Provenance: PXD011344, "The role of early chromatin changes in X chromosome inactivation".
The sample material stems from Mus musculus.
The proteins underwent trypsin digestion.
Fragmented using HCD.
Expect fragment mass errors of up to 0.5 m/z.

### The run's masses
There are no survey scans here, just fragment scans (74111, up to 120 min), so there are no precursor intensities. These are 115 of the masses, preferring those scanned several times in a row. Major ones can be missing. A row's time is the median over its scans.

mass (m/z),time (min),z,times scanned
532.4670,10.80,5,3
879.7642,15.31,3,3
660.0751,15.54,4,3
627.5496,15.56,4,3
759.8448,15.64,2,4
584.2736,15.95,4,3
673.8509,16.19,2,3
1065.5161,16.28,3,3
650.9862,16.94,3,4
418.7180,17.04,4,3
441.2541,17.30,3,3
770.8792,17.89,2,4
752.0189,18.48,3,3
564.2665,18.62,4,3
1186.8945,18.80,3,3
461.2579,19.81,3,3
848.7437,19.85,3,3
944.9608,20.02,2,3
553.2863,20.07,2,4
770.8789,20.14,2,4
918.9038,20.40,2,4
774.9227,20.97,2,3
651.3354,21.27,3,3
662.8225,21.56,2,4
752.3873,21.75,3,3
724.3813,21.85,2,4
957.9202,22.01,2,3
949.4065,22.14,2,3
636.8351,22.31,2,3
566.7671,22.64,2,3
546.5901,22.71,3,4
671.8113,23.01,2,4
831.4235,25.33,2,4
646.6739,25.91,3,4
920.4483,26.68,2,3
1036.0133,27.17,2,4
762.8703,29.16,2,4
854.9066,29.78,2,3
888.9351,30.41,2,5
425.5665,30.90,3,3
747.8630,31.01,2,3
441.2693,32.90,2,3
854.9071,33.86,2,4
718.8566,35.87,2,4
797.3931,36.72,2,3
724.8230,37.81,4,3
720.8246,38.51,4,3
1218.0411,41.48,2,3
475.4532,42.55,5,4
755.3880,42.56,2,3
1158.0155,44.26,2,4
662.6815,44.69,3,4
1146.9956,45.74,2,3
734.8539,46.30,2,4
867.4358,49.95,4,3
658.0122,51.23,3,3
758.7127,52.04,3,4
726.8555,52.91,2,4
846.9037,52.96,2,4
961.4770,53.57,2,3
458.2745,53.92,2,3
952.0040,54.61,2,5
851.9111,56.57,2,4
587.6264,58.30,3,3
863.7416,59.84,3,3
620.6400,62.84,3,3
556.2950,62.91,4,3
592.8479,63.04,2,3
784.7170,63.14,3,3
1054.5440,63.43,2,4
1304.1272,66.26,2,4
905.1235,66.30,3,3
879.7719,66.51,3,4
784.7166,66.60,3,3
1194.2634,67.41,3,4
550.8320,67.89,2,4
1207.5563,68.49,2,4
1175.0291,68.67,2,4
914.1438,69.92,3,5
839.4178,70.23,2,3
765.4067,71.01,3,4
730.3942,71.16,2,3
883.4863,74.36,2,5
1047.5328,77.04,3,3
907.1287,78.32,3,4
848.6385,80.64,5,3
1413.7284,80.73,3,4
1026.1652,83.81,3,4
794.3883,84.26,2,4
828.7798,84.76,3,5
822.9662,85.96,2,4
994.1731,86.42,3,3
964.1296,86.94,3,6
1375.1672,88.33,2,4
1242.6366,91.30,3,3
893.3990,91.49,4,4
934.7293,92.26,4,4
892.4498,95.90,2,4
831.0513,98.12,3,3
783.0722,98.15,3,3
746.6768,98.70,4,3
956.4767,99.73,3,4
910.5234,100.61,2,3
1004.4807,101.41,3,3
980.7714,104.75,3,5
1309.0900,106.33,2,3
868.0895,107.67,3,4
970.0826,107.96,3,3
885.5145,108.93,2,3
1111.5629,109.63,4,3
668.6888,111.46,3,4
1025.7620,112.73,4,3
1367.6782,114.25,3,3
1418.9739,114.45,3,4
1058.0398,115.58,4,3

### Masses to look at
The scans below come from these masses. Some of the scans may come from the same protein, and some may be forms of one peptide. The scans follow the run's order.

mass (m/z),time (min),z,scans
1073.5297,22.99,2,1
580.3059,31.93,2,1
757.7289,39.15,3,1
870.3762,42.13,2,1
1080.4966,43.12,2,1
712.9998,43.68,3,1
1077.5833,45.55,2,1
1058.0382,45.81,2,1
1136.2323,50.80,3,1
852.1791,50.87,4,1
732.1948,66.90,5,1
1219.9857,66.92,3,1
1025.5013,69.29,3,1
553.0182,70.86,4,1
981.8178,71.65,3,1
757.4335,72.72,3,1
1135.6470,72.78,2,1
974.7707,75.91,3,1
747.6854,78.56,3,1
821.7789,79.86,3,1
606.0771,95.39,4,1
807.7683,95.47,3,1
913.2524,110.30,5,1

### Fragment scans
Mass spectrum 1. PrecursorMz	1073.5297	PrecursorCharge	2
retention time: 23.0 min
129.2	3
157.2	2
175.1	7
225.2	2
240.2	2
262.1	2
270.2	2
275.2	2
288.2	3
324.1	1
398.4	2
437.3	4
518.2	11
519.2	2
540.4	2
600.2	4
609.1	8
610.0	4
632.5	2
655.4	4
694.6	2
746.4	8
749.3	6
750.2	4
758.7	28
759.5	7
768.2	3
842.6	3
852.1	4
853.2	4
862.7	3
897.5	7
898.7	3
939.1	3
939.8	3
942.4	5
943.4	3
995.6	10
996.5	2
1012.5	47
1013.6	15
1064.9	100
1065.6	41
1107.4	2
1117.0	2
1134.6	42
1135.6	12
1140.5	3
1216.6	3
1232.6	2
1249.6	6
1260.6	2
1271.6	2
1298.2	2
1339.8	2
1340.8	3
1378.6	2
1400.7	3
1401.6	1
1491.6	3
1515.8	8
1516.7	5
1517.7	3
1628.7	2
Sequence: RLQQELEDKMEVEQQSR [near certain, 99%]
Interpreted peaks: 175.1 is y1 +R | 262.1 is y2 +S | 518.2 is y4 +QQ | 746.4 is y6 +VE | 1134.6 is y9 +KME | 1249.6 is y10 +D | 1491.6 is y12 +LE | 939.1 is y15 2+ +QQE | 995.6 is y16 2+ +L | 270.2 is b2 +RL | 655.4 is b5 +QQE | 897.5 is b7 +LE | 1012.5 is b8 +D | 1140.5 is b9 +K | 1271.6 is b10 +M | 1400.7 is b11 +E | 1628.7 is b13 +VE | 129.2 is a1 | 1064.9 is precursor-H2O 2+ | 519.2 is y4 iso1 | 898.7 is b7 iso1 | 1013.6 is b8 iso1 | 1135.6 is y9 iso1 | 1401.6 is b11 iso1

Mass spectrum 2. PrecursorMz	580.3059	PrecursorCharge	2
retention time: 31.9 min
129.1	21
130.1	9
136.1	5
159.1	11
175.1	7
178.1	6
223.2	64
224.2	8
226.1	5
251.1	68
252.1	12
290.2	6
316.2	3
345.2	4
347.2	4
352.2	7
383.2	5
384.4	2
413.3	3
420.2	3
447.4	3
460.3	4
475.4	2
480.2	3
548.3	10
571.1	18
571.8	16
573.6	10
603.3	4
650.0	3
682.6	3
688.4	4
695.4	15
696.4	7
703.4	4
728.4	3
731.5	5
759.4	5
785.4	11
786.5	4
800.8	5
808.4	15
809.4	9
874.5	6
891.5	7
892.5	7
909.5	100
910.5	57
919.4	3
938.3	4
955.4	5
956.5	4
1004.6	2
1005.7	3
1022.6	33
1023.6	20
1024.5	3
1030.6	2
Sequence: HLTLFQAACR [near certain, 99%]
Interpreted peaks: 175.1 is y1 +R | 420.2 is y4 +AAC | 548.3 is y5 +Q | 695.4 is y6 +F | 808.4 is y7 +L | 909.5 is y8 +T | 1022.6 is y9 +L | 251.1 is b2 +HL | 352.2 is b3 +T | 891.5 is y8-H2O | 892.5 is y8-NH3 | 1004.6 is y9-H2O | 447.4 is b4-H2O | 223.2 is a2 | 571.1 is precursor-H2O 2+ | 696.4 is y6 iso1 | 809.4 is y7 iso1 | 910.5 is y8 iso1 | 1023.6 is y9 iso1

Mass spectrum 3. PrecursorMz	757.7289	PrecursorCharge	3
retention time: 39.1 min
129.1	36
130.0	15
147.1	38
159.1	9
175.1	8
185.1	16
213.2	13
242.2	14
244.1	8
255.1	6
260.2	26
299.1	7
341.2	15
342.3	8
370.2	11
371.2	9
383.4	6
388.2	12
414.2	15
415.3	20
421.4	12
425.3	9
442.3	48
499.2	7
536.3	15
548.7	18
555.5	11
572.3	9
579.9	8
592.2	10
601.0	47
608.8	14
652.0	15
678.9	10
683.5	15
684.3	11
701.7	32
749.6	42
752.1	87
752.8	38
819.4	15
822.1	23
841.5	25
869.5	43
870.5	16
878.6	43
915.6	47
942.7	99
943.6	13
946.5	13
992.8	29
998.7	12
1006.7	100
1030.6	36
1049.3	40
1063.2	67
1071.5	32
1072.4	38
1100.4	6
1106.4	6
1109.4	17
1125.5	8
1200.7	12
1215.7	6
Sequence: RLGDLQADSDESQRALQQLK [near certain, 99%]
Interpreted peaks: 147.1 is y1 +K | 260.2 is y2 +L | 388.2 is y3 +Q | 701.7 is y12 2+ | 915.6 is y16 2+ | 442.3 is b4 | 555.5 is b5 +L | 869.5 is b8 +QAD | 1071.5 is b10 +SD | 822.1 is b15 2+ | 878.6 is b16 2+ +L | 942.7 is b17 2+ +Q | 1006.7 is b18 2+ +Q | 1063.2 is b19 2+ +L | 370.2 is y3-H2O | 499.2 is y4-NH3 | 425.3 is b4-NH3 | 299.1 is a3 | 129.1 is a1 or y1-H2O | 242.2 is a2 or y2-H2O | 536.3 is b10 2+ or y9 2+ | 601.0 is y10 2+ or b11 2+ | 683.5 is b6 or y6-NH3 | 1200.7 is y10 or b11 | 870.5 is b8 iso1

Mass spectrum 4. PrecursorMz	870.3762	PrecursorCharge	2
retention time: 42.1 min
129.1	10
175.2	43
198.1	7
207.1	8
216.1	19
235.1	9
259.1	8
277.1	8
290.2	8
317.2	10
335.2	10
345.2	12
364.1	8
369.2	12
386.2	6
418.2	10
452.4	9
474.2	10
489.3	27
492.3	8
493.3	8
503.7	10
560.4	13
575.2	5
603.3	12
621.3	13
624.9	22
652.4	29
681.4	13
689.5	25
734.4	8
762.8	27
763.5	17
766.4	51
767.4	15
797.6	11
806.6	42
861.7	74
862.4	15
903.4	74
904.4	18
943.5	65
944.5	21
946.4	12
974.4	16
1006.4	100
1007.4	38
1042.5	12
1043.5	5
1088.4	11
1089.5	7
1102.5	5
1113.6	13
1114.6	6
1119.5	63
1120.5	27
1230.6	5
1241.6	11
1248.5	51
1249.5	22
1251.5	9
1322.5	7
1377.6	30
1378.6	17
Sequence: GASFEELCHNYAQDR [near certain, 99%]
Interpreted peaks: 175.2 is y1 +R | 290.2 is y2 +D | 418.2 is y3 +Q | 489.3 is y4 +A | 652.4 is y5 +Y | 766.4 is y6 +N | 903.4 is y7 +H | 452.4 is y7 2+ | 1006.4 is y8 +C | 503.7 is y8 2+ | 1119.5 is y9 +L | 560.4 is y9 2+ | 1248.5 is y10 +E | 624.9 is y10 2+ | 1377.6 is y11 +E | 689.5 is y11 2+ | 762.8 is y12 2+ +F | 806.6 is y13 2+ +S | 129.1 is b2 +GA | 216.1 is b3 +S | 492.3 is b5 +FE | 621.3 is b6 +E | 734.4 is b7 +L | 974.4 is b9 +CH | 1088.4 is b10 +N | 1251.5 is b11 +Y | 1322.5 is b12 +A | 1102.5 is y9-NH3 | 1230.6 is y10-H2O | 198.1 is b3-H2O | 345.2 is b4-H2O | 474.2 is b5-H2O | 603.3 is b6-H2O | 335.2 is a4 | 946.4 is a9 | 861.7 is precursor-H2O 2+ | 767.4 is y6 iso1 | 904.4 is y7 iso1 | 1007.4 is y8 iso1 | 1089.5 is b10 iso1 | 1120.5 is y9 iso1 | 1249.5 is y10 iso1 | 1378.6 is y11 iso1

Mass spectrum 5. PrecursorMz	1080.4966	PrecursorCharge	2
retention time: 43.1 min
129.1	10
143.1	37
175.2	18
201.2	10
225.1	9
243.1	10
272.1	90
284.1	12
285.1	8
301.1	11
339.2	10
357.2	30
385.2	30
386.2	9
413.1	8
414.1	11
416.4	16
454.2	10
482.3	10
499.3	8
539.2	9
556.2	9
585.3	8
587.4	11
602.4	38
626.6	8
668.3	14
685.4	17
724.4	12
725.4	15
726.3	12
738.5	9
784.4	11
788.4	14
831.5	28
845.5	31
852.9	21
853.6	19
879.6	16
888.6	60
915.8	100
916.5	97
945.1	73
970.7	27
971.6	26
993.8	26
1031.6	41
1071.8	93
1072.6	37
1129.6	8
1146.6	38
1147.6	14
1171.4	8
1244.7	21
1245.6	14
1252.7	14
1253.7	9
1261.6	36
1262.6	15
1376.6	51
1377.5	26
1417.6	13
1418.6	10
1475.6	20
Sequence: AAEINGEVDDDDAGGEWRLK [near certain, 99%]
Interpreted peaks: 416.4 is y3 +RLK | 602.4 is y4 +W | 788.4 is y6 +GE | 845.5 is y7 +G | 916.5 is y8 +A | 1031.6 is y9 +D | 1146.6 is y10 +D | 1261.6 is y11 +D | 1376.6 is y12 +D | 1475.6 is y13 +V | 738.5 is y13 2+ | 831.5 is y15 2+ +GE | 888.6 is y16 2+ +N | 945.1 is y17 2+ +I | 143.1 is b2 +AA | 272.1 is b3 +E | 385.2 is b4 +I | 499.3 is b5 +N | 556.2 is b6 +G | 685.4 is b7 +E | 784.4 is b8 +V | 129.1 is y1-H2O | 243.1 is y2-NH3 | 585.3 is y4-NH3 | 482.3 is b5-NH3 | 539.2 is b6-NH3 | 668.3 is b7-NH3 | 357.2 is a4 | 1129.6 is b11 or y10-NH3 | 1244.7 is b12 or y11-NH3 | 1071.8 is precursor-H2O 2+ | 386.2 is b4 iso1 | 1147.6 is y10 iso1 | 1262.6 is y11 iso1 | 1377.5 is y12 iso1

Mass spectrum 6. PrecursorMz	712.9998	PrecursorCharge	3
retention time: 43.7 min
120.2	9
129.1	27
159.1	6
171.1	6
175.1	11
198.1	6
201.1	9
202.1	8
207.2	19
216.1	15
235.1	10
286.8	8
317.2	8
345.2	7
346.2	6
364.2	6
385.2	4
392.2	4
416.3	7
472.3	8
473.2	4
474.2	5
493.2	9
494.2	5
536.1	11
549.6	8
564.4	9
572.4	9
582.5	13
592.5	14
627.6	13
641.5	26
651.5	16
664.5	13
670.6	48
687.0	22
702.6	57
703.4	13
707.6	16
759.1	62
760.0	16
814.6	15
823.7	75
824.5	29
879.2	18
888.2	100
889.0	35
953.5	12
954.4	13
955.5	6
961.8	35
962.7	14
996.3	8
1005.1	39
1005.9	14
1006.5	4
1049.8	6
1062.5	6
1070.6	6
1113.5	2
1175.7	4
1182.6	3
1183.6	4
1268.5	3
Against scan 4, the neutral mass is about 397.24 Da heavier. The peaks in common include that scan's b2, b3 and y1. Moved by the same mass, divided by the ion's charge: scan 4's y5 to 1049.8 (y8 here), y8 2+ to 702.6 (y11 2+ here), y9 2+ to 759.1 (y12 2+ here), y10 2+ to 823.7 (y13 2+ here), y11 2+ to 888.2 (y14 2+ here).
Sequence: GASFEELCHNYAQDRLQR [near certain, 99%]
Interpreted peaks: 175.1 is y1 +R | 416.3 is y3 +LQ | 572.4 is y4 +R | 286.8 is y4 2+ | 1049.8 is y8 | 582.5 is y9 2+ +N | 702.6 is y11 2+ +CH | 759.1 is y12 2+ +L | 823.7 is y13 2+ +E | 549.6 is y13 3+ | 888.2 is y14 2+ +E | 592.5 is y14 3+ | 961.8 is y15 2+ +F | 641.5 is y15 3+ | 1005.1 is y16 2+ +S | 670.6 is y16 3+ | 129.1 is b2 +GA | 216.1 is b3 +S | 814.6 is y13-H2O 2+ | 879.2 is y14-H2O 2+ | 198.1 is b3-H2O | 345.2 is b4-H2O | 474.2 is b5-H2O | 120.2 is Imm-F

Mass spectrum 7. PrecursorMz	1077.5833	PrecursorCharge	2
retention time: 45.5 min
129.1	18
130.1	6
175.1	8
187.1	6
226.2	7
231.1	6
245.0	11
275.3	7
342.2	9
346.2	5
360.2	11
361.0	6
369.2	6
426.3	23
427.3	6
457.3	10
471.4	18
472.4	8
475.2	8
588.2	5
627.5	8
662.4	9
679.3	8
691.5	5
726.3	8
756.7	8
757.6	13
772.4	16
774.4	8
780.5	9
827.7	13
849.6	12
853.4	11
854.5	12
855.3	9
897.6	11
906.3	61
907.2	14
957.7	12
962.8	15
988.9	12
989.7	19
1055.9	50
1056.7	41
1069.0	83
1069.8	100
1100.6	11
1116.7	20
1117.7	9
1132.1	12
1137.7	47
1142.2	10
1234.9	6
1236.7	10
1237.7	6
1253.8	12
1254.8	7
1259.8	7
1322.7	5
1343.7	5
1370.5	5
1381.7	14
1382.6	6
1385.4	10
Sequence: TLEGQLMQHPGLGIPRPGPR [near certain, 98%]
Interpreted peaks: 175.1 is y1 +R | 426.3 is y4 +PGP | 679.3 is y6 +PR | 849.6 is y8 +GI | 962.8 is y9 +L | 1116.7 is y11 +PG | 1253.8 is y12 +H | 627.5 is y12 2+ | 691.5 is y13 2+ +Q | 906.3 is y17 2+ | 662.4 is y6-NH3 | 1236.7 is y12-NH3 | 187.1 is a2 | 1069.0 is precursor-H2O 2+ | 427.3 is y4 iso1 | 1117.7 is y11 iso1 | 1237.7 is y12-NH3 iso1 | 1254.8 is y12 iso1

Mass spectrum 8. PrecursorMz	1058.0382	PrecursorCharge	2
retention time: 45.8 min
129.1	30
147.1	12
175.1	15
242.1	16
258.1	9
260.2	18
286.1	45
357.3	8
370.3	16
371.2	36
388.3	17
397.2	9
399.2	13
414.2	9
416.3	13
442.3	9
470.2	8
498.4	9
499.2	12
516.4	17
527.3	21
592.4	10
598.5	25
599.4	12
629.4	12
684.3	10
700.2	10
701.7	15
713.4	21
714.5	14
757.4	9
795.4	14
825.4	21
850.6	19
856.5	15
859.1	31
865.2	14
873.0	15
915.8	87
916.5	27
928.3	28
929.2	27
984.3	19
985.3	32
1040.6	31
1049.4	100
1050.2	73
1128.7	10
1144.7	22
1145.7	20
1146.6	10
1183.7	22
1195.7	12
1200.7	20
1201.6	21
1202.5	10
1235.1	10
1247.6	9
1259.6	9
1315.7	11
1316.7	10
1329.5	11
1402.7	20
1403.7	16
Relative to scan 3, this peptide measures about 156.10 Da lighter. The peaks in common include that scan's y1, y2, y3 and y16 2+. Moved by the same mass, divided by the ion's charge: scan 3's b4 to 286.1 (b3 here), b5 to 399.2 (b4 here), b8 to 713.4 (b7 here), b19 2+ to 985.3 (b18 2+ here).
Sequence: LGDLQADSDESQRALQQLK [near certain, 99%]
Interpreted peaks: 147.1 is y1 +K | 260.2 is y2 +L | 388.3 is y3 +Q | 516.4 is y4 +Q | 629.4 is y5 +L | 856.5 is y7 +RA | 1200.7 is y10 +ESQ | 1315.7 is y11 +D | 1402.7 is y12 +S | 859.1 is y15 2+ +QAD | 915.8 is y16 2+ +L | 286.1 is b3 +LGD | 399.2 is b4 +L | 527.3 is b5 +Q | 713.4 is b7 +AD | 1259.6 is b12 | 985.3 is b18 2+ | 129.1 is y1-H2O | 370.3 is y3-H2O | 498.4 is y4-H2O | 1183.7 is y10-NH3 | 258.1 is a3 | 371.2 is a4 or y3-NH3 | 1049.4 is precursor-H2O 2+ | 1316.7 is y11 iso1 | 1403.7 is y12 iso1

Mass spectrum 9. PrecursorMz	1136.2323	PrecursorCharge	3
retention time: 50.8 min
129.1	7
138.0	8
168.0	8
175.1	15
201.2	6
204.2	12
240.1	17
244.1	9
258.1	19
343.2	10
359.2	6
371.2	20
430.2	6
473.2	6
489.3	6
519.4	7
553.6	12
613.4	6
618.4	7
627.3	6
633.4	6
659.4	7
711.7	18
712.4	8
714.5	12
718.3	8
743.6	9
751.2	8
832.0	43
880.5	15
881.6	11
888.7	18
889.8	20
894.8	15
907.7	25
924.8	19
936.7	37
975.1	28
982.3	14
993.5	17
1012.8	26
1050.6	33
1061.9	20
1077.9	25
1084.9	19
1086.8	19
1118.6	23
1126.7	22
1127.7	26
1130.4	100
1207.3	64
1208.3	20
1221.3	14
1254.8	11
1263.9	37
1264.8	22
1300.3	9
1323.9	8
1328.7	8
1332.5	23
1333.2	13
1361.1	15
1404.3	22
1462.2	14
Sequence: GSIILDSGHLSTASSSDDLKGEEGSFRGSVLQR picked at isotope +1 [toss-up, 40%]; GSIILDSGHLSTASSSDDLKGEEGSFRGSVLQ[+0.9840]R [long shot, 5%]; none of these [toss-up, 55%]
Interpreted peaks for the leading candidate: 175.1 is y1 +R | 659.4 is y6 | 618.4 is y11 2+ | 711.7 is y13 2+ +GE | 832.0 is y15 2+ +LK | 889.8 is y16 2+ +D | 1207.3 is y23 2+ | 1263.9 is y24 2+ +L | 1332.5 is y25 2+ +H | 888.7 is y25 3+ | 1361.1 is y26 2+ +G | 907.7 is y26 3+ | 1404.3 is y27 2+ +S | 936.7 is y27 3+ | 975.1 is y28 3+ +D | 1050.6 is y30 3+ +IL | 258.1 is b3 +GSI | 371.2 is b4 +I | 743.6 is b8 | 880.5 is b9 +H | 993.5 is b10 +L | 627.3 is b13 2+ +STA | 1254.8 is y24-H2O 2+ | 240.1 is b3-H2O | 343.2 is a4 | 1012.8 is y29 3+ or b21-H2O 2+ | 1077.9 is y20 2+ or b32 3+ | 881.6 is b9 iso1

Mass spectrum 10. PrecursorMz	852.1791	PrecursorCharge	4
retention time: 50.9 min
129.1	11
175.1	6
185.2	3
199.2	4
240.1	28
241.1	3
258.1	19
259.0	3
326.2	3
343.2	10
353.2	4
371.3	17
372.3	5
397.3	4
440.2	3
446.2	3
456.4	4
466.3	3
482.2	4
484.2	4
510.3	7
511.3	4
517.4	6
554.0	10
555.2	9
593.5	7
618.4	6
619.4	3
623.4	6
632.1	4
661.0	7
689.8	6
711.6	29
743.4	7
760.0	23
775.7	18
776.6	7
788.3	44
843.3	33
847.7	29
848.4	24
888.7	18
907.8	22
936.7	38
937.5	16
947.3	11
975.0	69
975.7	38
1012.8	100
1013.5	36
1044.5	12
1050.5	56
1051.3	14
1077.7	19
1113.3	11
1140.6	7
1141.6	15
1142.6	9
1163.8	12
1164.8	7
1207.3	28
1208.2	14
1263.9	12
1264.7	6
Sequence: GSIILDSGHLSTASSSDDLKGEEGSFRGSVLQR [near certain, 99%]
Interpreted peaks: 175.1 is y1 +R | 554.0 is y10 2+ | 618.4 is y11 2+ +E | 711.6 is y13 2+ +GE | 775.7 is y14 2+ +K | 593.5 is y16 3+ +DL | 947.3 is y17 2+ +D | 689.8 is y19 3+ +SS | 1113.3 is y21 2+ +AS | 1163.8 is y22 2+ +T | 1207.3 is y23 2+ +S | 1263.9 is y24 2+ +L | 888.7 is y25 3+ +H | 907.8 is y26 3+ +G | 936.7 is y27 3+ +S | 975.0 is y28 3+ +D | 1050.5 is y30 3+ +IL | 258.1 is b3 +GSI | 371.3 is b4 +I | 484.2 is b5 +L | 743.4 is b8 +DSG | 240.1 is b3-H2O | 353.2 is b4-H2O | 466.3 is b5-H2O | 1141.6 is b23-H2O 2+ | 343.2 is a4 | 456.4 is a5 | 1012.8 is y29 3+ or b21-H2O 2+ | 847.7 is precursor-H2O 4+ | 372.3 is b4 iso1

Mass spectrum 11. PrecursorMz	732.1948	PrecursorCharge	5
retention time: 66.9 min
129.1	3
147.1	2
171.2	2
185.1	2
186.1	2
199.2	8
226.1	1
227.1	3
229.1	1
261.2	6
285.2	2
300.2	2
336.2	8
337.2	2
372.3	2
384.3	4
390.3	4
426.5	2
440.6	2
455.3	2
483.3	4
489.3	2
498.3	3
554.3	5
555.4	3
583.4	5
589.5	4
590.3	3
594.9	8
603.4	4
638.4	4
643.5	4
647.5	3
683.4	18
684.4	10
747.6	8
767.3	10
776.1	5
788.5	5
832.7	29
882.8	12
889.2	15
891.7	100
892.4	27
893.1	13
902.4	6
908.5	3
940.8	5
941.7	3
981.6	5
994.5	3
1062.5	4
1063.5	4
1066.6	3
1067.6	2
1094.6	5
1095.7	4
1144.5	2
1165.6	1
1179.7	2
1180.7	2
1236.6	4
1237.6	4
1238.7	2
Sequence: VVHFAEPGAGTKDLALGLVPGDRLVEINGQNVENK [near certain, 99%]
Interpreted peaks: 147.1 is y1 +K | 261.2 is y2 +N | 390.3 is y3 +E | 489.3 is y4 +V | 603.4 is y5 +N | 788.5 is y7 +GQ | 902.4 is y8 +N | 1144.5 is y10 +EI | 891.7 is y16 2+ | 199.2 is b2 +VV | 336.2 is b3 +H | 483.3 is b4 +F | 554.3 is b5 +A | 683.4 is b6 +E | 908.5 is b9 +PGA | 1066.6 is b11 +GT | 747.6 is b15 2+ | 832.7 is b17 2+ +LG | 889.2 is b18 2+ +L | 129.1 is y1-H2O | 372.3 is y3-H2O | 171.2 is a2 | 555.4 is b5 iso1 | 684.4 is b6 iso1 | 1067.6 is b11 iso1

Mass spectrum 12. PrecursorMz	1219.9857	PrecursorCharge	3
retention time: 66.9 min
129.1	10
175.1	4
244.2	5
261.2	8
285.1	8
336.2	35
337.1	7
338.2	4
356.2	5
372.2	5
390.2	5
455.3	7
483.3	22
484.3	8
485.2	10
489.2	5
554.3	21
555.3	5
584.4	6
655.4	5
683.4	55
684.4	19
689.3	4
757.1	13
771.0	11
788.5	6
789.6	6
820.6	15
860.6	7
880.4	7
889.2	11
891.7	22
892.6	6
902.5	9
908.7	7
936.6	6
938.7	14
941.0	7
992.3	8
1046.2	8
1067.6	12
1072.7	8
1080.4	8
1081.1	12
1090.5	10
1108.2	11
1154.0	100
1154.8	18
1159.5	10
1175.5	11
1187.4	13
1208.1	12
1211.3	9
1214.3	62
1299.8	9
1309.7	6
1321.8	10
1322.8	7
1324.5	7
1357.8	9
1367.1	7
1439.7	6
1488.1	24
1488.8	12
Sequence: VVHFAEPGAGTKDLALGLVPGDRLVEINGQNVENK picked at isotope +1 [very likely, 85%]; none of these [long shot, 15%]
Interpreted peaks: 261.2 is y2 +NK | 390.2 is y3 +E | 489.2 is y4 +V | 788.5 is y7 +GQN | 902.5 is y8 +N | 757.1 is y13 2+ | 891.7 is y16 2+ +PGD | 1439.7 is y28 2+ | 1488.1 is y29 2+ +P | 992.3 is y29 3+ | 1108.2 is y32 3+ +FAE | 1154.0 is y33 3+ +H | 336.2 is b3 +VVH | 483.3 is b4 +F | 554.3 is b5 +A | 683.4 is b6 +E | 908.7 is b9 +PGA | 1309.7 is b13 | 889.2 is b18 2+ | 938.7 is b19 2+ +V | 1208.1 is b24 2+ | 1321.8 is b26 2+ +VE | 129.1 is y1-H2O | 244.2 is y2-NH3 | 372.2 is y3-H2O | 484.3 is b4 iso1 | 555.3 is b5 iso1 | 684.4 is b6 iso1

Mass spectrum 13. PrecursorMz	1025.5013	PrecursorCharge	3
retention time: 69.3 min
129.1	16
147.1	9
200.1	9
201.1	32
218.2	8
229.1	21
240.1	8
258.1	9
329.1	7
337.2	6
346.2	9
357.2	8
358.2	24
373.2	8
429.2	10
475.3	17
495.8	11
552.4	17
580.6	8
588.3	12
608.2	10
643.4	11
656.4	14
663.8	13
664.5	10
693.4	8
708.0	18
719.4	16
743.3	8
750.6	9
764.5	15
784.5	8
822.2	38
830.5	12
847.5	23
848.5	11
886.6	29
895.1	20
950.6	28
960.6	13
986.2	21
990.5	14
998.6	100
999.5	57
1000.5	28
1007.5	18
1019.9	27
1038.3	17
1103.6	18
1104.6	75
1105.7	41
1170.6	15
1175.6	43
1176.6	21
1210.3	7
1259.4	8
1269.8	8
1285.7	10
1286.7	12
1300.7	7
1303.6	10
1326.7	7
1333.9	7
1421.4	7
Sequence: DLEAKVKDQEEELDEQAGSIQMLEQAK [near certain, 99%]
Interpreted peaks: 147.1 is y1 +K | 218.2 is y2 +A | 346.2 is y3 +Q | 475.3 is y4 +E | 719.4 is y6 +ML | 847.5 is y7 +Q | 960.6 is y8 +I | 1104.6 is y10 +GS | 1175.6 is y11 +A | 1303.6 is y12 +Q | 1210.3 is y21 2+ | 229.1 is b2 +DL | 358.2 is b3 +E | 429.2 is b4 +A | 656.4 is b6 +KV | 784.5 is b7 +K | 1285.7 is b11 | 643.4 is b11 2+ | 764.5 is b13 2+ +EL | 822.2 is b14 2+ +D | 950.6 is b16 2+ +EQ | 986.2 is b17 2+ +A | 1300.7 is b23 2+ | 129.1 is y1-H2O | 200.1 is y2-H2O | 1286.7 is y12-NH3 | 201.1 is a2 | 588.3 is y5 or y11 2+ | 708.0 is b12 2+ or y13-H2O 2+ | 886.6 is b15 2+ or y16-H2O 2+ | 1019.9 is precursor-H2O 3+ | 848.5 is y7 iso1 | 1105.7 is y10 iso1 | 1176.6 is y11 iso1

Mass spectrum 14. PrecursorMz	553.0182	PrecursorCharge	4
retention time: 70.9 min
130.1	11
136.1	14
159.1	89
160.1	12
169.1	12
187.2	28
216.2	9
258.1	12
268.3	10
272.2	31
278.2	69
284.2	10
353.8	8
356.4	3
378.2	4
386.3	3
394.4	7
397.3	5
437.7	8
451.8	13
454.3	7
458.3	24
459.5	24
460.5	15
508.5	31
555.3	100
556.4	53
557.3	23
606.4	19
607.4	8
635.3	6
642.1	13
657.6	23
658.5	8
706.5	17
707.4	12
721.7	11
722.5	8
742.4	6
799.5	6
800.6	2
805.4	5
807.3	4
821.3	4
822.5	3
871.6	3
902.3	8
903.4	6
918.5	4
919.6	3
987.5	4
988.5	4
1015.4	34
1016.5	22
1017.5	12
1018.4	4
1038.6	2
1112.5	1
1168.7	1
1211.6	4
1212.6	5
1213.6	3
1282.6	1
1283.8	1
Sequence: MHFVHCFLPVAEGWPGEPR [near certain, 99%]
Interpreted peaks: 272.2 is y2 +PR | 458.3 is y4 +GE | 555.3 is y5 +P | 278.2 is y5 2+ | 258.1 is b4 2+ | 378.2 is b6 2+ +HC | 902.3 is b7 +F | 451.8 is b7 2+ | 1015.4 is b8 +L | 508.5 is b8 2+ | 1112.5 is b9 +P | 1211.6 is b10 +V | 606.4 is b10 2+ | 1282.6 is b11 +A | 642.1 is b11 2+ | 706.5 is b12 2+ +E | 987.5 is a8 | 159.1 is Imm-W | 903.4 is b7 iso1 | 1016.5 is b8 iso1

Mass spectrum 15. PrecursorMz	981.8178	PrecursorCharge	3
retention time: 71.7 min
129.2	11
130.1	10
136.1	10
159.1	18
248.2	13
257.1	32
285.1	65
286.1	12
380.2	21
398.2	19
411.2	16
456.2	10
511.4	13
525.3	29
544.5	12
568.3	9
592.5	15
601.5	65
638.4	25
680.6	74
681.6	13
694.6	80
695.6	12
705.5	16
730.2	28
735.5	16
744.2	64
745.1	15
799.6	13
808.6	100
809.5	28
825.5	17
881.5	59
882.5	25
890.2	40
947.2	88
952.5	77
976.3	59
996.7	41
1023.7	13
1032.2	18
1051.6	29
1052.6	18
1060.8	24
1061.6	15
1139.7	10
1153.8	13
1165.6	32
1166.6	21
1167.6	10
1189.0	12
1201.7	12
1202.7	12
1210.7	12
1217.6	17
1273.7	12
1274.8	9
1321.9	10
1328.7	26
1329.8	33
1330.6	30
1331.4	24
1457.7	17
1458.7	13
Sequence: HFLLGHSHGTNWVEYNVAGWLNYTK [near certain, 99%]
Interpreted peaks: 248.2 is y2 +TK | 411.2 is y3 +Y | 525.3 is y4 +N | 638.4 is y5 +L | 881.5 is y7 +GW | 952.5 is y8 +A | 1051.6 is y9 +V | 1165.6 is y10 +N | 1328.7 is y11 +Y | 1457.7 is y12 +E | 1189.0 is y20 2+ | 1273.7 is y22 2+ +LG | 285.1 is b2 +HF | 398.2 is b3 +L | 511.4 is b4 +L | 568.3 is b5 +G | 705.5 is b6 +H | 544.5 is b10 2+ | 1201.7 is b11 +N | 601.5 is b11 2+ | 694.6 is b12 2+ +W | 744.2 is b13 2+ +V | 808.6 is b14 2+ +E | 890.2 is b15 2+ +Y | 947.2 is b16 2+ +N | 996.7 is b17 2+ +V | 1032.2 is b18 2+ +A | 1060.8 is b19 2+ +G | 1153.8 is b20 2+ +W | 129.2 is y1-H2O | 380.2 is b3-H2O | 799.6 is b14-H2O 2+ | 257.1 is a2 | 136.1 is Imm-Y | 159.1 is Imm-W | 882.5 is y7 iso1 | 1052.6 is y9 iso1 | 1166.6 is y10 iso1 | 1458.7 is y12 iso1

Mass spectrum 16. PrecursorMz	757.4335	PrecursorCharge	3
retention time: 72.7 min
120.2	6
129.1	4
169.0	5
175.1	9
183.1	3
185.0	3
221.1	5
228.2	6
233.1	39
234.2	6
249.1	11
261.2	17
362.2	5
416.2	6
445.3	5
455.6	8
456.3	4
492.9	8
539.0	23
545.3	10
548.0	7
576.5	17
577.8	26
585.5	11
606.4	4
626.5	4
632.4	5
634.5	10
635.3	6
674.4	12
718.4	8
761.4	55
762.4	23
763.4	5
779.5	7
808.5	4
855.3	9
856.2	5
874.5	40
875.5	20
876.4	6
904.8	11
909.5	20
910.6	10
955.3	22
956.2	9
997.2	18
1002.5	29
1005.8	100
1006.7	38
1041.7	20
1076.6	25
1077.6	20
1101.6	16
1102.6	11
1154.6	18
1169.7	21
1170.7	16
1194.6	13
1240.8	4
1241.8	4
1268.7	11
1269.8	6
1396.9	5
Sequence: LFTTVRPLIQVQLSEEQIR [near certain, 99%]
Interpreted peaks: 175.1 is y1 +R | 416.2 is y3 +QI | 545.3 is y4 +E | 674.4 is y5 +E | 761.4 is y6 +S | 874.5 is y7 +L | 1002.5 is y8 +Q | 1101.6 is y9 +V | 855.3 is y14 2+ | 904.8 is y15 2+ +V | 955.3 is y16 2+ +T | 1005.8 is y17 2+ +T | 261.2 is b2 +LF | 362.2 is b3 +T | 718.4 is b6 +TVR | 1041.7 is b9 +PLI | 1169.7 is b10 +Q | 585.5 is b10 2+ | 1268.7 is b11 +V | 1396.9 is b12 +Q | 606.4 is y10-H2O 2+ | 445.3 is b4-H2O | 576.5 is b10-H2O 2+ | 233.1 is a2 | 120.2 is Imm-F | 762.4 is y6 iso1 | 875.5 is y7 iso1 | 1102.6 is y9 iso1 | 1170.7 is b10 iso1 | 1269.8 is b11 iso1

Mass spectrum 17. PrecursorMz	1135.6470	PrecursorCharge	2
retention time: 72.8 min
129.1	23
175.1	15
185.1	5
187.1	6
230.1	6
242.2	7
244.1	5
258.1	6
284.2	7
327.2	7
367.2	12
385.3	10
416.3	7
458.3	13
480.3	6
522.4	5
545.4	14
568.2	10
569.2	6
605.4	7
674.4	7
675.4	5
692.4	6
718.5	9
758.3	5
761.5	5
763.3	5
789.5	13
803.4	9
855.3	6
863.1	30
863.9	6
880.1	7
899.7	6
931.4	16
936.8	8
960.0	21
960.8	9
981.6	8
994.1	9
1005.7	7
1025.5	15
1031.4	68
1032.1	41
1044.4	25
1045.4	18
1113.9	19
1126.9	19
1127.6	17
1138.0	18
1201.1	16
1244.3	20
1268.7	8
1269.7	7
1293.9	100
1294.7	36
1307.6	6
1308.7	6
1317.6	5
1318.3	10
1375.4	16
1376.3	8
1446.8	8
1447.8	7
The same neutral mass as scan 16, in a different charge state and at about the same time. The peaks in common include that scan's b6, b11, y1, y3, y4, y5, y6 and y17 2+.
Sequence: LFTTVRPLIQVQLSEEQIR [very likely, 90%]
Interpreted peaks: 175.1 is y1 +R | 416.3 is y3 +QI | 545.4 is y4 +E | 674.4 is y5 +E | 761.5 is y6 +S | 1005.7 is y17 2+ | 718.5 is b6 | 1268.7 is b11 | 244.1 is b2-NH3 | 1126.9 is precursor-H2O 2+ | 1127.6 is precursor-NH3 2+ | 1269.7 is b11 iso1

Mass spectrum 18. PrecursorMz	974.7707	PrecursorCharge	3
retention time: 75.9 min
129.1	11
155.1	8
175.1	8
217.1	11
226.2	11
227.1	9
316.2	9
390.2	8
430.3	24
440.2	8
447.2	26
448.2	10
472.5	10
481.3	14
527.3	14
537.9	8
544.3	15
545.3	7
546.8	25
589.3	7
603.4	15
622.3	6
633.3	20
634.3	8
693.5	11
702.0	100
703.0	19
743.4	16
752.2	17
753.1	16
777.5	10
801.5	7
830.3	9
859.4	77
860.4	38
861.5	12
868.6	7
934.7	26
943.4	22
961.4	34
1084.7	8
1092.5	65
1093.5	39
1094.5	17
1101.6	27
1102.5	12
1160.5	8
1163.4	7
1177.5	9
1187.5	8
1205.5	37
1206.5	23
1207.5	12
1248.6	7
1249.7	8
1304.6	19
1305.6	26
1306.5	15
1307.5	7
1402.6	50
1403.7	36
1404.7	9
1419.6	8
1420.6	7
Sequence: SSQHSLCSMMIVDTPGFQNPEWGGSAR [near certain, 99%]
Interpreted peaks: 390.2 is y4 | 447.2 is y5 +G | 633.3 is y6 +W | 859.4 is y8 +PE | 1101.6 is y10 +QN | 1248.6 is y11 +F | 1305.6 is y12 +G | 1402.6 is y13 +P | 702.0 is y13 2+ | 440.2 is b4 | 527.3 is b5 +S | 830.3 is b8 +LCS | 961.4 is b9 +M | 481.3 is b9 2+ | 1092.5 is b10 +M | 546.8 is b10 2+ | 1205.5 is b11 +I | 603.4 is b11 2+ | 1304.6 is b12 +V | 1419.6 is b13 +D | 316.2 is y3-NH3 | 622.3 is b6-H2O | 943.4 is b9-H2O | 1187.5 is b11-H2O | 1177.5 is a11 | 743.4 is b7 or y14-H2O 2+ | 448.2 is y5 iso1 | 634.3 is y6 iso1 | 860.4 is y8 iso1 | 1093.5 is b10 iso1 | 1102.5 is y10 iso1 | 1206.5 is b11 iso1 | 1306.5 is y12 iso1 | 1403.7 is y13 iso1 | 1420.6 is b13 iso1

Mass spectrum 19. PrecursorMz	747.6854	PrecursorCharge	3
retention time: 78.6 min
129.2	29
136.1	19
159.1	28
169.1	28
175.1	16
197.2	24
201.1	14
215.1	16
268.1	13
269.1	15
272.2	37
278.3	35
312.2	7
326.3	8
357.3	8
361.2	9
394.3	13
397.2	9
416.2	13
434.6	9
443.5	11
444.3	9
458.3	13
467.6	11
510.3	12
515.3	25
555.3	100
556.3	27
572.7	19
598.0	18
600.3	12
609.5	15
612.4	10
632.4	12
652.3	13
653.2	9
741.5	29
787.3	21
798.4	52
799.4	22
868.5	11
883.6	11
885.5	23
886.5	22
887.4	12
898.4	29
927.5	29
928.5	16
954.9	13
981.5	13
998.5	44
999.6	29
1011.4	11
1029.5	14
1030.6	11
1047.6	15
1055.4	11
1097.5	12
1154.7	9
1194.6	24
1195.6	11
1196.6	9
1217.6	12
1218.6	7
Relative to scan 14, this peptide measures about 31.99 Da heavier. Recurring here: that scan's y2, y4, y5 and y5 2+. Shifted by that mass, divided by the ion's charge: scan 14's b6 2+ to 394.3, b8 to 1047.6.
Sequence: MHFVHC[+31.9898]FLPVAEGWPGEPR [very likely, 90%]
Interpreted peaks: 175.1 is y1 +R | 272.2 is y2 +P | 201.1 is y3 2+ +E | 458.3 is y4 +G | 555.3 is y5 +P | 278.3 is y5 2+ | 741.5 is y6 +W | 798.4 is y7 +G | 927.5 is y8 +E | 998.5 is y9 +A | 1097.5 is y10 +V | 1194.6 is y11 +P | 598.0 is y11 2+ | 1055.4 is y18 2+ | 269.1 is b2 +MH | 416.2 is b3 +F | 515.3 is b4 +V | 652.3 is b5 +H | 787.3 is b6 +C[+31.9898] | 394.3 is b6 2+ | 1047.6 is b8 +FL | 572.7 is b9 2+ +P | 1029.5 is b8-H2O | 883.6 is b15-H2O 2+ | 159.1 is Imm-W | 556.3 is y5 iso1 | 799.4 is y7 iso1 | 928.5 is y8 iso1 | 999.6 is y9 iso1 | 1030.6 is b8-H2O iso1 | 1195.6 is y11 iso1

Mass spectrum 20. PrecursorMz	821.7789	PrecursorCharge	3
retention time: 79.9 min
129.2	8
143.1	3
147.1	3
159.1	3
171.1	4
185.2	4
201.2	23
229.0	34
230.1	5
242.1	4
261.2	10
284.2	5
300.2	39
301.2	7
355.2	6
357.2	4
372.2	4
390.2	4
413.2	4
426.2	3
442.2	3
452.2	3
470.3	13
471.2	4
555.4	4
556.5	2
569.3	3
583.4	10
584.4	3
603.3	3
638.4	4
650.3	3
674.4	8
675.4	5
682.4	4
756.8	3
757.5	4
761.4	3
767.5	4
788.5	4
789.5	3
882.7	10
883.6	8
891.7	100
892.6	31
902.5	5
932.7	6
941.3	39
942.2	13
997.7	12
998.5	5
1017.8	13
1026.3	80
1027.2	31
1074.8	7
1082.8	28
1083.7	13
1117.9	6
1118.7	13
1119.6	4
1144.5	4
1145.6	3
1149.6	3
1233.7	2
Relative to scan 11, the neutral mass is about 1193.62 Da lighter. Shared peaks include that scan's y1, y2, y3, y5, y7, y8, y10 and y16 2+.
Sequence: DLALGLVPGDRLVEINGQNVENK [near certain, 99%]
Interpreted peaks: 147.1 is y1 +K | 261.2 is y2 +N | 390.2 is y3 +E | 603.3 is y5 +NV | 788.5 is y7 +GQ | 902.5 is y8 +N | 1144.5 is y10 +EI | 891.7 is y16 2+ | 941.3 is y17 2+ +V | 997.7 is y18 2+ +L | 1026.3 is y19 2+ +G | 1082.8 is y20 2+ +L | 229.0 is b2 +DL | 300.2 is b3 +A | 413.2 is b4 +L | 470.3 is b5 +G | 583.4 is b6 +L | 682.4 is b7 +V | 129.2 is y1-H2O | 372.2 is y3-H2O | 998.5 is y9-NH3 | 882.7 is y16-H2O 2+ | 1017.8 is y19-NH3 2+ | 201.2 is a2 | 555.4 is a6 | 584.4 is b6 iso1 | 1145.6 is y10 iso1

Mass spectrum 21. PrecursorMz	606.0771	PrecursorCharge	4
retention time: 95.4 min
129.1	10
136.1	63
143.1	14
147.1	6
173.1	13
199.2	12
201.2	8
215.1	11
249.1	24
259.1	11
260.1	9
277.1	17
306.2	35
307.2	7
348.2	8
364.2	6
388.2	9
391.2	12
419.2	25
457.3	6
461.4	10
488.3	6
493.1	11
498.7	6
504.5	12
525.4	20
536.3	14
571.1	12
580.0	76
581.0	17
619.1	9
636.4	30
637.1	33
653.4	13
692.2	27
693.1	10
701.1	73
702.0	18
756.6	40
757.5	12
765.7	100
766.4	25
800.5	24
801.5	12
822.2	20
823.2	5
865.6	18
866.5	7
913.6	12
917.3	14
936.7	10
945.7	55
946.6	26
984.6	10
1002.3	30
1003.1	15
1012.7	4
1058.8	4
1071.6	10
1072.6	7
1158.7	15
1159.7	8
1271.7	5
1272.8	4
Sequence: AAYLLGCSLEELSSAIFKHQLK [near certain, 99%]
Interpreted peaks: 147.1 is y1 +K | 388.2 is y3 +QL | 525.4 is y4 +H | 653.4 is y5 +K | 800.5 is y6 +F | 913.6 is y7 +I | 457.3 is y7 2+ | 984.6 is y8 +A | 493.1 is y8 2+ | 1071.6 is y9 +S | 536.3 is y9 2+ | 1158.7 is y10 +S | 580.0 is y10 2+ | 1271.7 is y11 +L | 636.4 is y11 2+ | 701.1 is y12 2+ +E | 765.7 is y13 2+ +E | 822.2 is y14 2+ +L | 865.6 is y15 2+ +S | 917.3 is y16 2+ +C | 945.7 is y17 2+ +G | 1002.3 is y18 2+ +L | 1058.8 is y19 2+ +L | 143.1 is b2 +AA | 306.2 is b3 +Y | 419.2 is b4 +L | 129.1 is y1-H2O | 756.6 is y13-H2O 2+ | 936.7 is y17-H2O 2+ | 391.2 is a4 | 136.1 is Imm-Y | 801.5 is y6 iso1 | 1159.7 is y10 iso1 | 1272.8 is y11 iso1

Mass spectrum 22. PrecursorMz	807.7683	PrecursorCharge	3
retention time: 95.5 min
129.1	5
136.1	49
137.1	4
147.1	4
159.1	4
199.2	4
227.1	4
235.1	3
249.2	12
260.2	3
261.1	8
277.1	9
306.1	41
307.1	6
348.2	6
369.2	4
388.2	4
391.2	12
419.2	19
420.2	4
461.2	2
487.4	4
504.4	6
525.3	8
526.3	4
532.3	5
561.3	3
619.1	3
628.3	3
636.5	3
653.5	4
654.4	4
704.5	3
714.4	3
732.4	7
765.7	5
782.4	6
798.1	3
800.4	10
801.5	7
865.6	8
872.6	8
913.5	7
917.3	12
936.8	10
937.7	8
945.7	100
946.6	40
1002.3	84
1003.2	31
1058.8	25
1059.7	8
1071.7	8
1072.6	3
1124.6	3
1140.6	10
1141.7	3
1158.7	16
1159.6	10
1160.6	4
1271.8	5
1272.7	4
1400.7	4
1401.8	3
The same neutral mass as scan 21, in a different charge state and at about the same time. Recurring here: scan 21's y9, y10, y11, y15 2+, y16 2+, y17 2+, y18 2+ and y19 2+.
Sequence: AAYLLGCSLEELSSAIFKHQLK [near certain, 99%]
Interpreted peaks: 147.1 is y1 +K | 260.2 is y2 +L | 388.2 is y3 +Q | 525.3 is y4 +H | 653.5 is y5 +K | 800.4 is y6 +F | 913.5 is y7 +I | 1071.7 is y9 +SA | 1158.7 is y10 +S | 1271.8 is y11 +L | 1400.7 is y12 +E | 865.6 is y15 2+ +SLE | 917.3 is y16 2+ +C | 945.7 is y17 2+ +G | 1002.3 is y18 2+ +L | 1058.8 is y19 2+ +L | 306.1 is b3 +AAY | 419.2 is b4 +L | 532.3 is b5 +L | 129.1 is y1-H2O | 782.4 is y6-H2O | 391.2 is a4 | 561.3 is a6 | 936.8 is y17-H2O 2+ or y17-NH3 2+ | 1140.6 is y10-H2O or y20 2+ | 136.1 is Imm-Y | 420.2 is b4 iso1 | 526.3 is y4 iso1 | 1159.6 is y10 iso1 | 1272.7 is y11 iso1 | 1401.8 is y12 iso1

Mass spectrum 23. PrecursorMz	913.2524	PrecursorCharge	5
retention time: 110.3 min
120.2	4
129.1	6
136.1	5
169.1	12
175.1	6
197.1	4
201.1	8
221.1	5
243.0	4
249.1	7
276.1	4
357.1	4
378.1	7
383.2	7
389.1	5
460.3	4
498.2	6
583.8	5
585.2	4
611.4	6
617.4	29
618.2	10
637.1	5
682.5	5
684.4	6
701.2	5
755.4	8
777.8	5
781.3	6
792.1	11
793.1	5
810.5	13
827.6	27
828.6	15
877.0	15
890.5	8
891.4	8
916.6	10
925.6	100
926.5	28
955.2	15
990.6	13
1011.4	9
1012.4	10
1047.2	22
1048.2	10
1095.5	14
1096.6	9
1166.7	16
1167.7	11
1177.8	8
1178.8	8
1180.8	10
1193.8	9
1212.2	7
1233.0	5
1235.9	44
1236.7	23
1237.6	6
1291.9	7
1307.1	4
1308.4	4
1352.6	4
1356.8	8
Sequence: TFLQELERYKEDNIELAFDDLEPVADDSVAAVDQASHLVR picked at isotope +1 [very likely, 85%]; none of these [long shot, 15%]
Interpreted peaks: 175.1 is y1 +R | 611.4 is y5 | 682.5 is y6 +A | 810.5 is y7 +Q | 925.6 is y8 +D | 1095.5 is y10 +AV | 1166.7 is y11 +A | 1352.6 is y13 +SV | 792.1 is y15 2+ +DD | 827.6 is y16 2+ +A | 877.0 is y17 2+ +V | 249.1 is b2 +TF | 1180.8 is b9 | 890.5 is b14 2+ | 955.2 is b15 2+ +E | 1011.4 is b16 2+ +L | 1235.9 is b20 2+ | 1356.8 is b22 2+ +LE | 221.1 is a2 | 120.2 is Imm-F | 136.1 is Imm-Y | 926.5 is y8 iso1 | 1096.6 is y10 iso1 | 1167.7 is y11 iso1

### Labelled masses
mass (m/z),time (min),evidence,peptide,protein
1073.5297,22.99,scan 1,RLQQELEDKMEVEQQSR,Myo18a
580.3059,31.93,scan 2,HLTLFQAACR,Myo18a
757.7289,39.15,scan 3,RLGDLQADSDESQRALQQLK,Myo18a
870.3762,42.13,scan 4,GASFEELCHNYAQDR,Myo18a
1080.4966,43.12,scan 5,AAEINGEVDDDDAGGEWRLK,Myo18a
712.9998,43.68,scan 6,GASFEELCHNYAQDRLQR,Myo18a
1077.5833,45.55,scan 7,TLEGQLMQHPGLGIPRPGPR,Myo18a
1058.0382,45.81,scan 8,LGDLQADSDESQRALQQLK,Myo18a
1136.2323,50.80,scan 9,GSIILDSGHLSTASSSDDLKGEEGSFRGSVLQR picked at isotope +1 (only a guess),"Myo18a, if the peptide is right"
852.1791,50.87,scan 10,GSIILDSGHLSTASSSDDLKGEEGSFRGSVLQR,Myo18a
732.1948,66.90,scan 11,VVHFAEPGAGTKDLALGLVPGDRLVEINGQNVENK,Myo18a
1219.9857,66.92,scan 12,VVHFAEPGAGTKDLALGLVPGDRLVEINGQNVENK picked at isotope +1,Myo18a
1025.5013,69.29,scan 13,DLEAKVKDQEEELDEQAGSIQMLEQAK,Myo18a
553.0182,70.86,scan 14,MHFVHCFLPVAEGWPGEPR,Myo18a
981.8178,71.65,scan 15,HFLLGHSHGTNWVEYNVAGWLNYTK,Myo18a
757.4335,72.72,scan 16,LFTTVRPLIQVQLSEEQIR,Myo18a
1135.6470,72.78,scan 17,LFTTVRPLIQVQLSEEQIR,Myo18a
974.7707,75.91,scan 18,SSQHSLCSMMIVDTPGFQNPEWGGSAR,Myo18a
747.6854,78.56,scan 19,MHFVHC[+31.9898]FLPVAEGWPGEPR,Myo18a
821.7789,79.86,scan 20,DLALGLVPGDRLVEINGQNVENK,Myo18a
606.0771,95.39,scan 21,AAYLLGCSLEELSSAIFKHQLK,Myo18a
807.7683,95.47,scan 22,AAYLLGCSLEELSSAIFKHQLK,Myo18a
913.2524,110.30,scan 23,TFLQELERYKEDNIELAFDDLEPVADDSVAAVDQASHLVR picked at isotope +1,Myo18a

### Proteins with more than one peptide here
- Scans 1, 2, 3, 4, 5, 6, 7, 8, 10, 11, 12, 13, 14, 15, 16, 17, 18, 19, 20, 21, 22 and 23: 18 peptides of Unconventional myosin-XVIIIa (Myo18a, Q9JMH9). These scans cover residues 88-120, 171-190, 253-287, 698-719, 775-819, 825-864, 922-946, 1037-1055, 1187-1196, 1235-1253, 1351-1370, 1384-1400, 1406-1425 and 1542-1568 of its 2050 residues. Scan 9 may belong here too.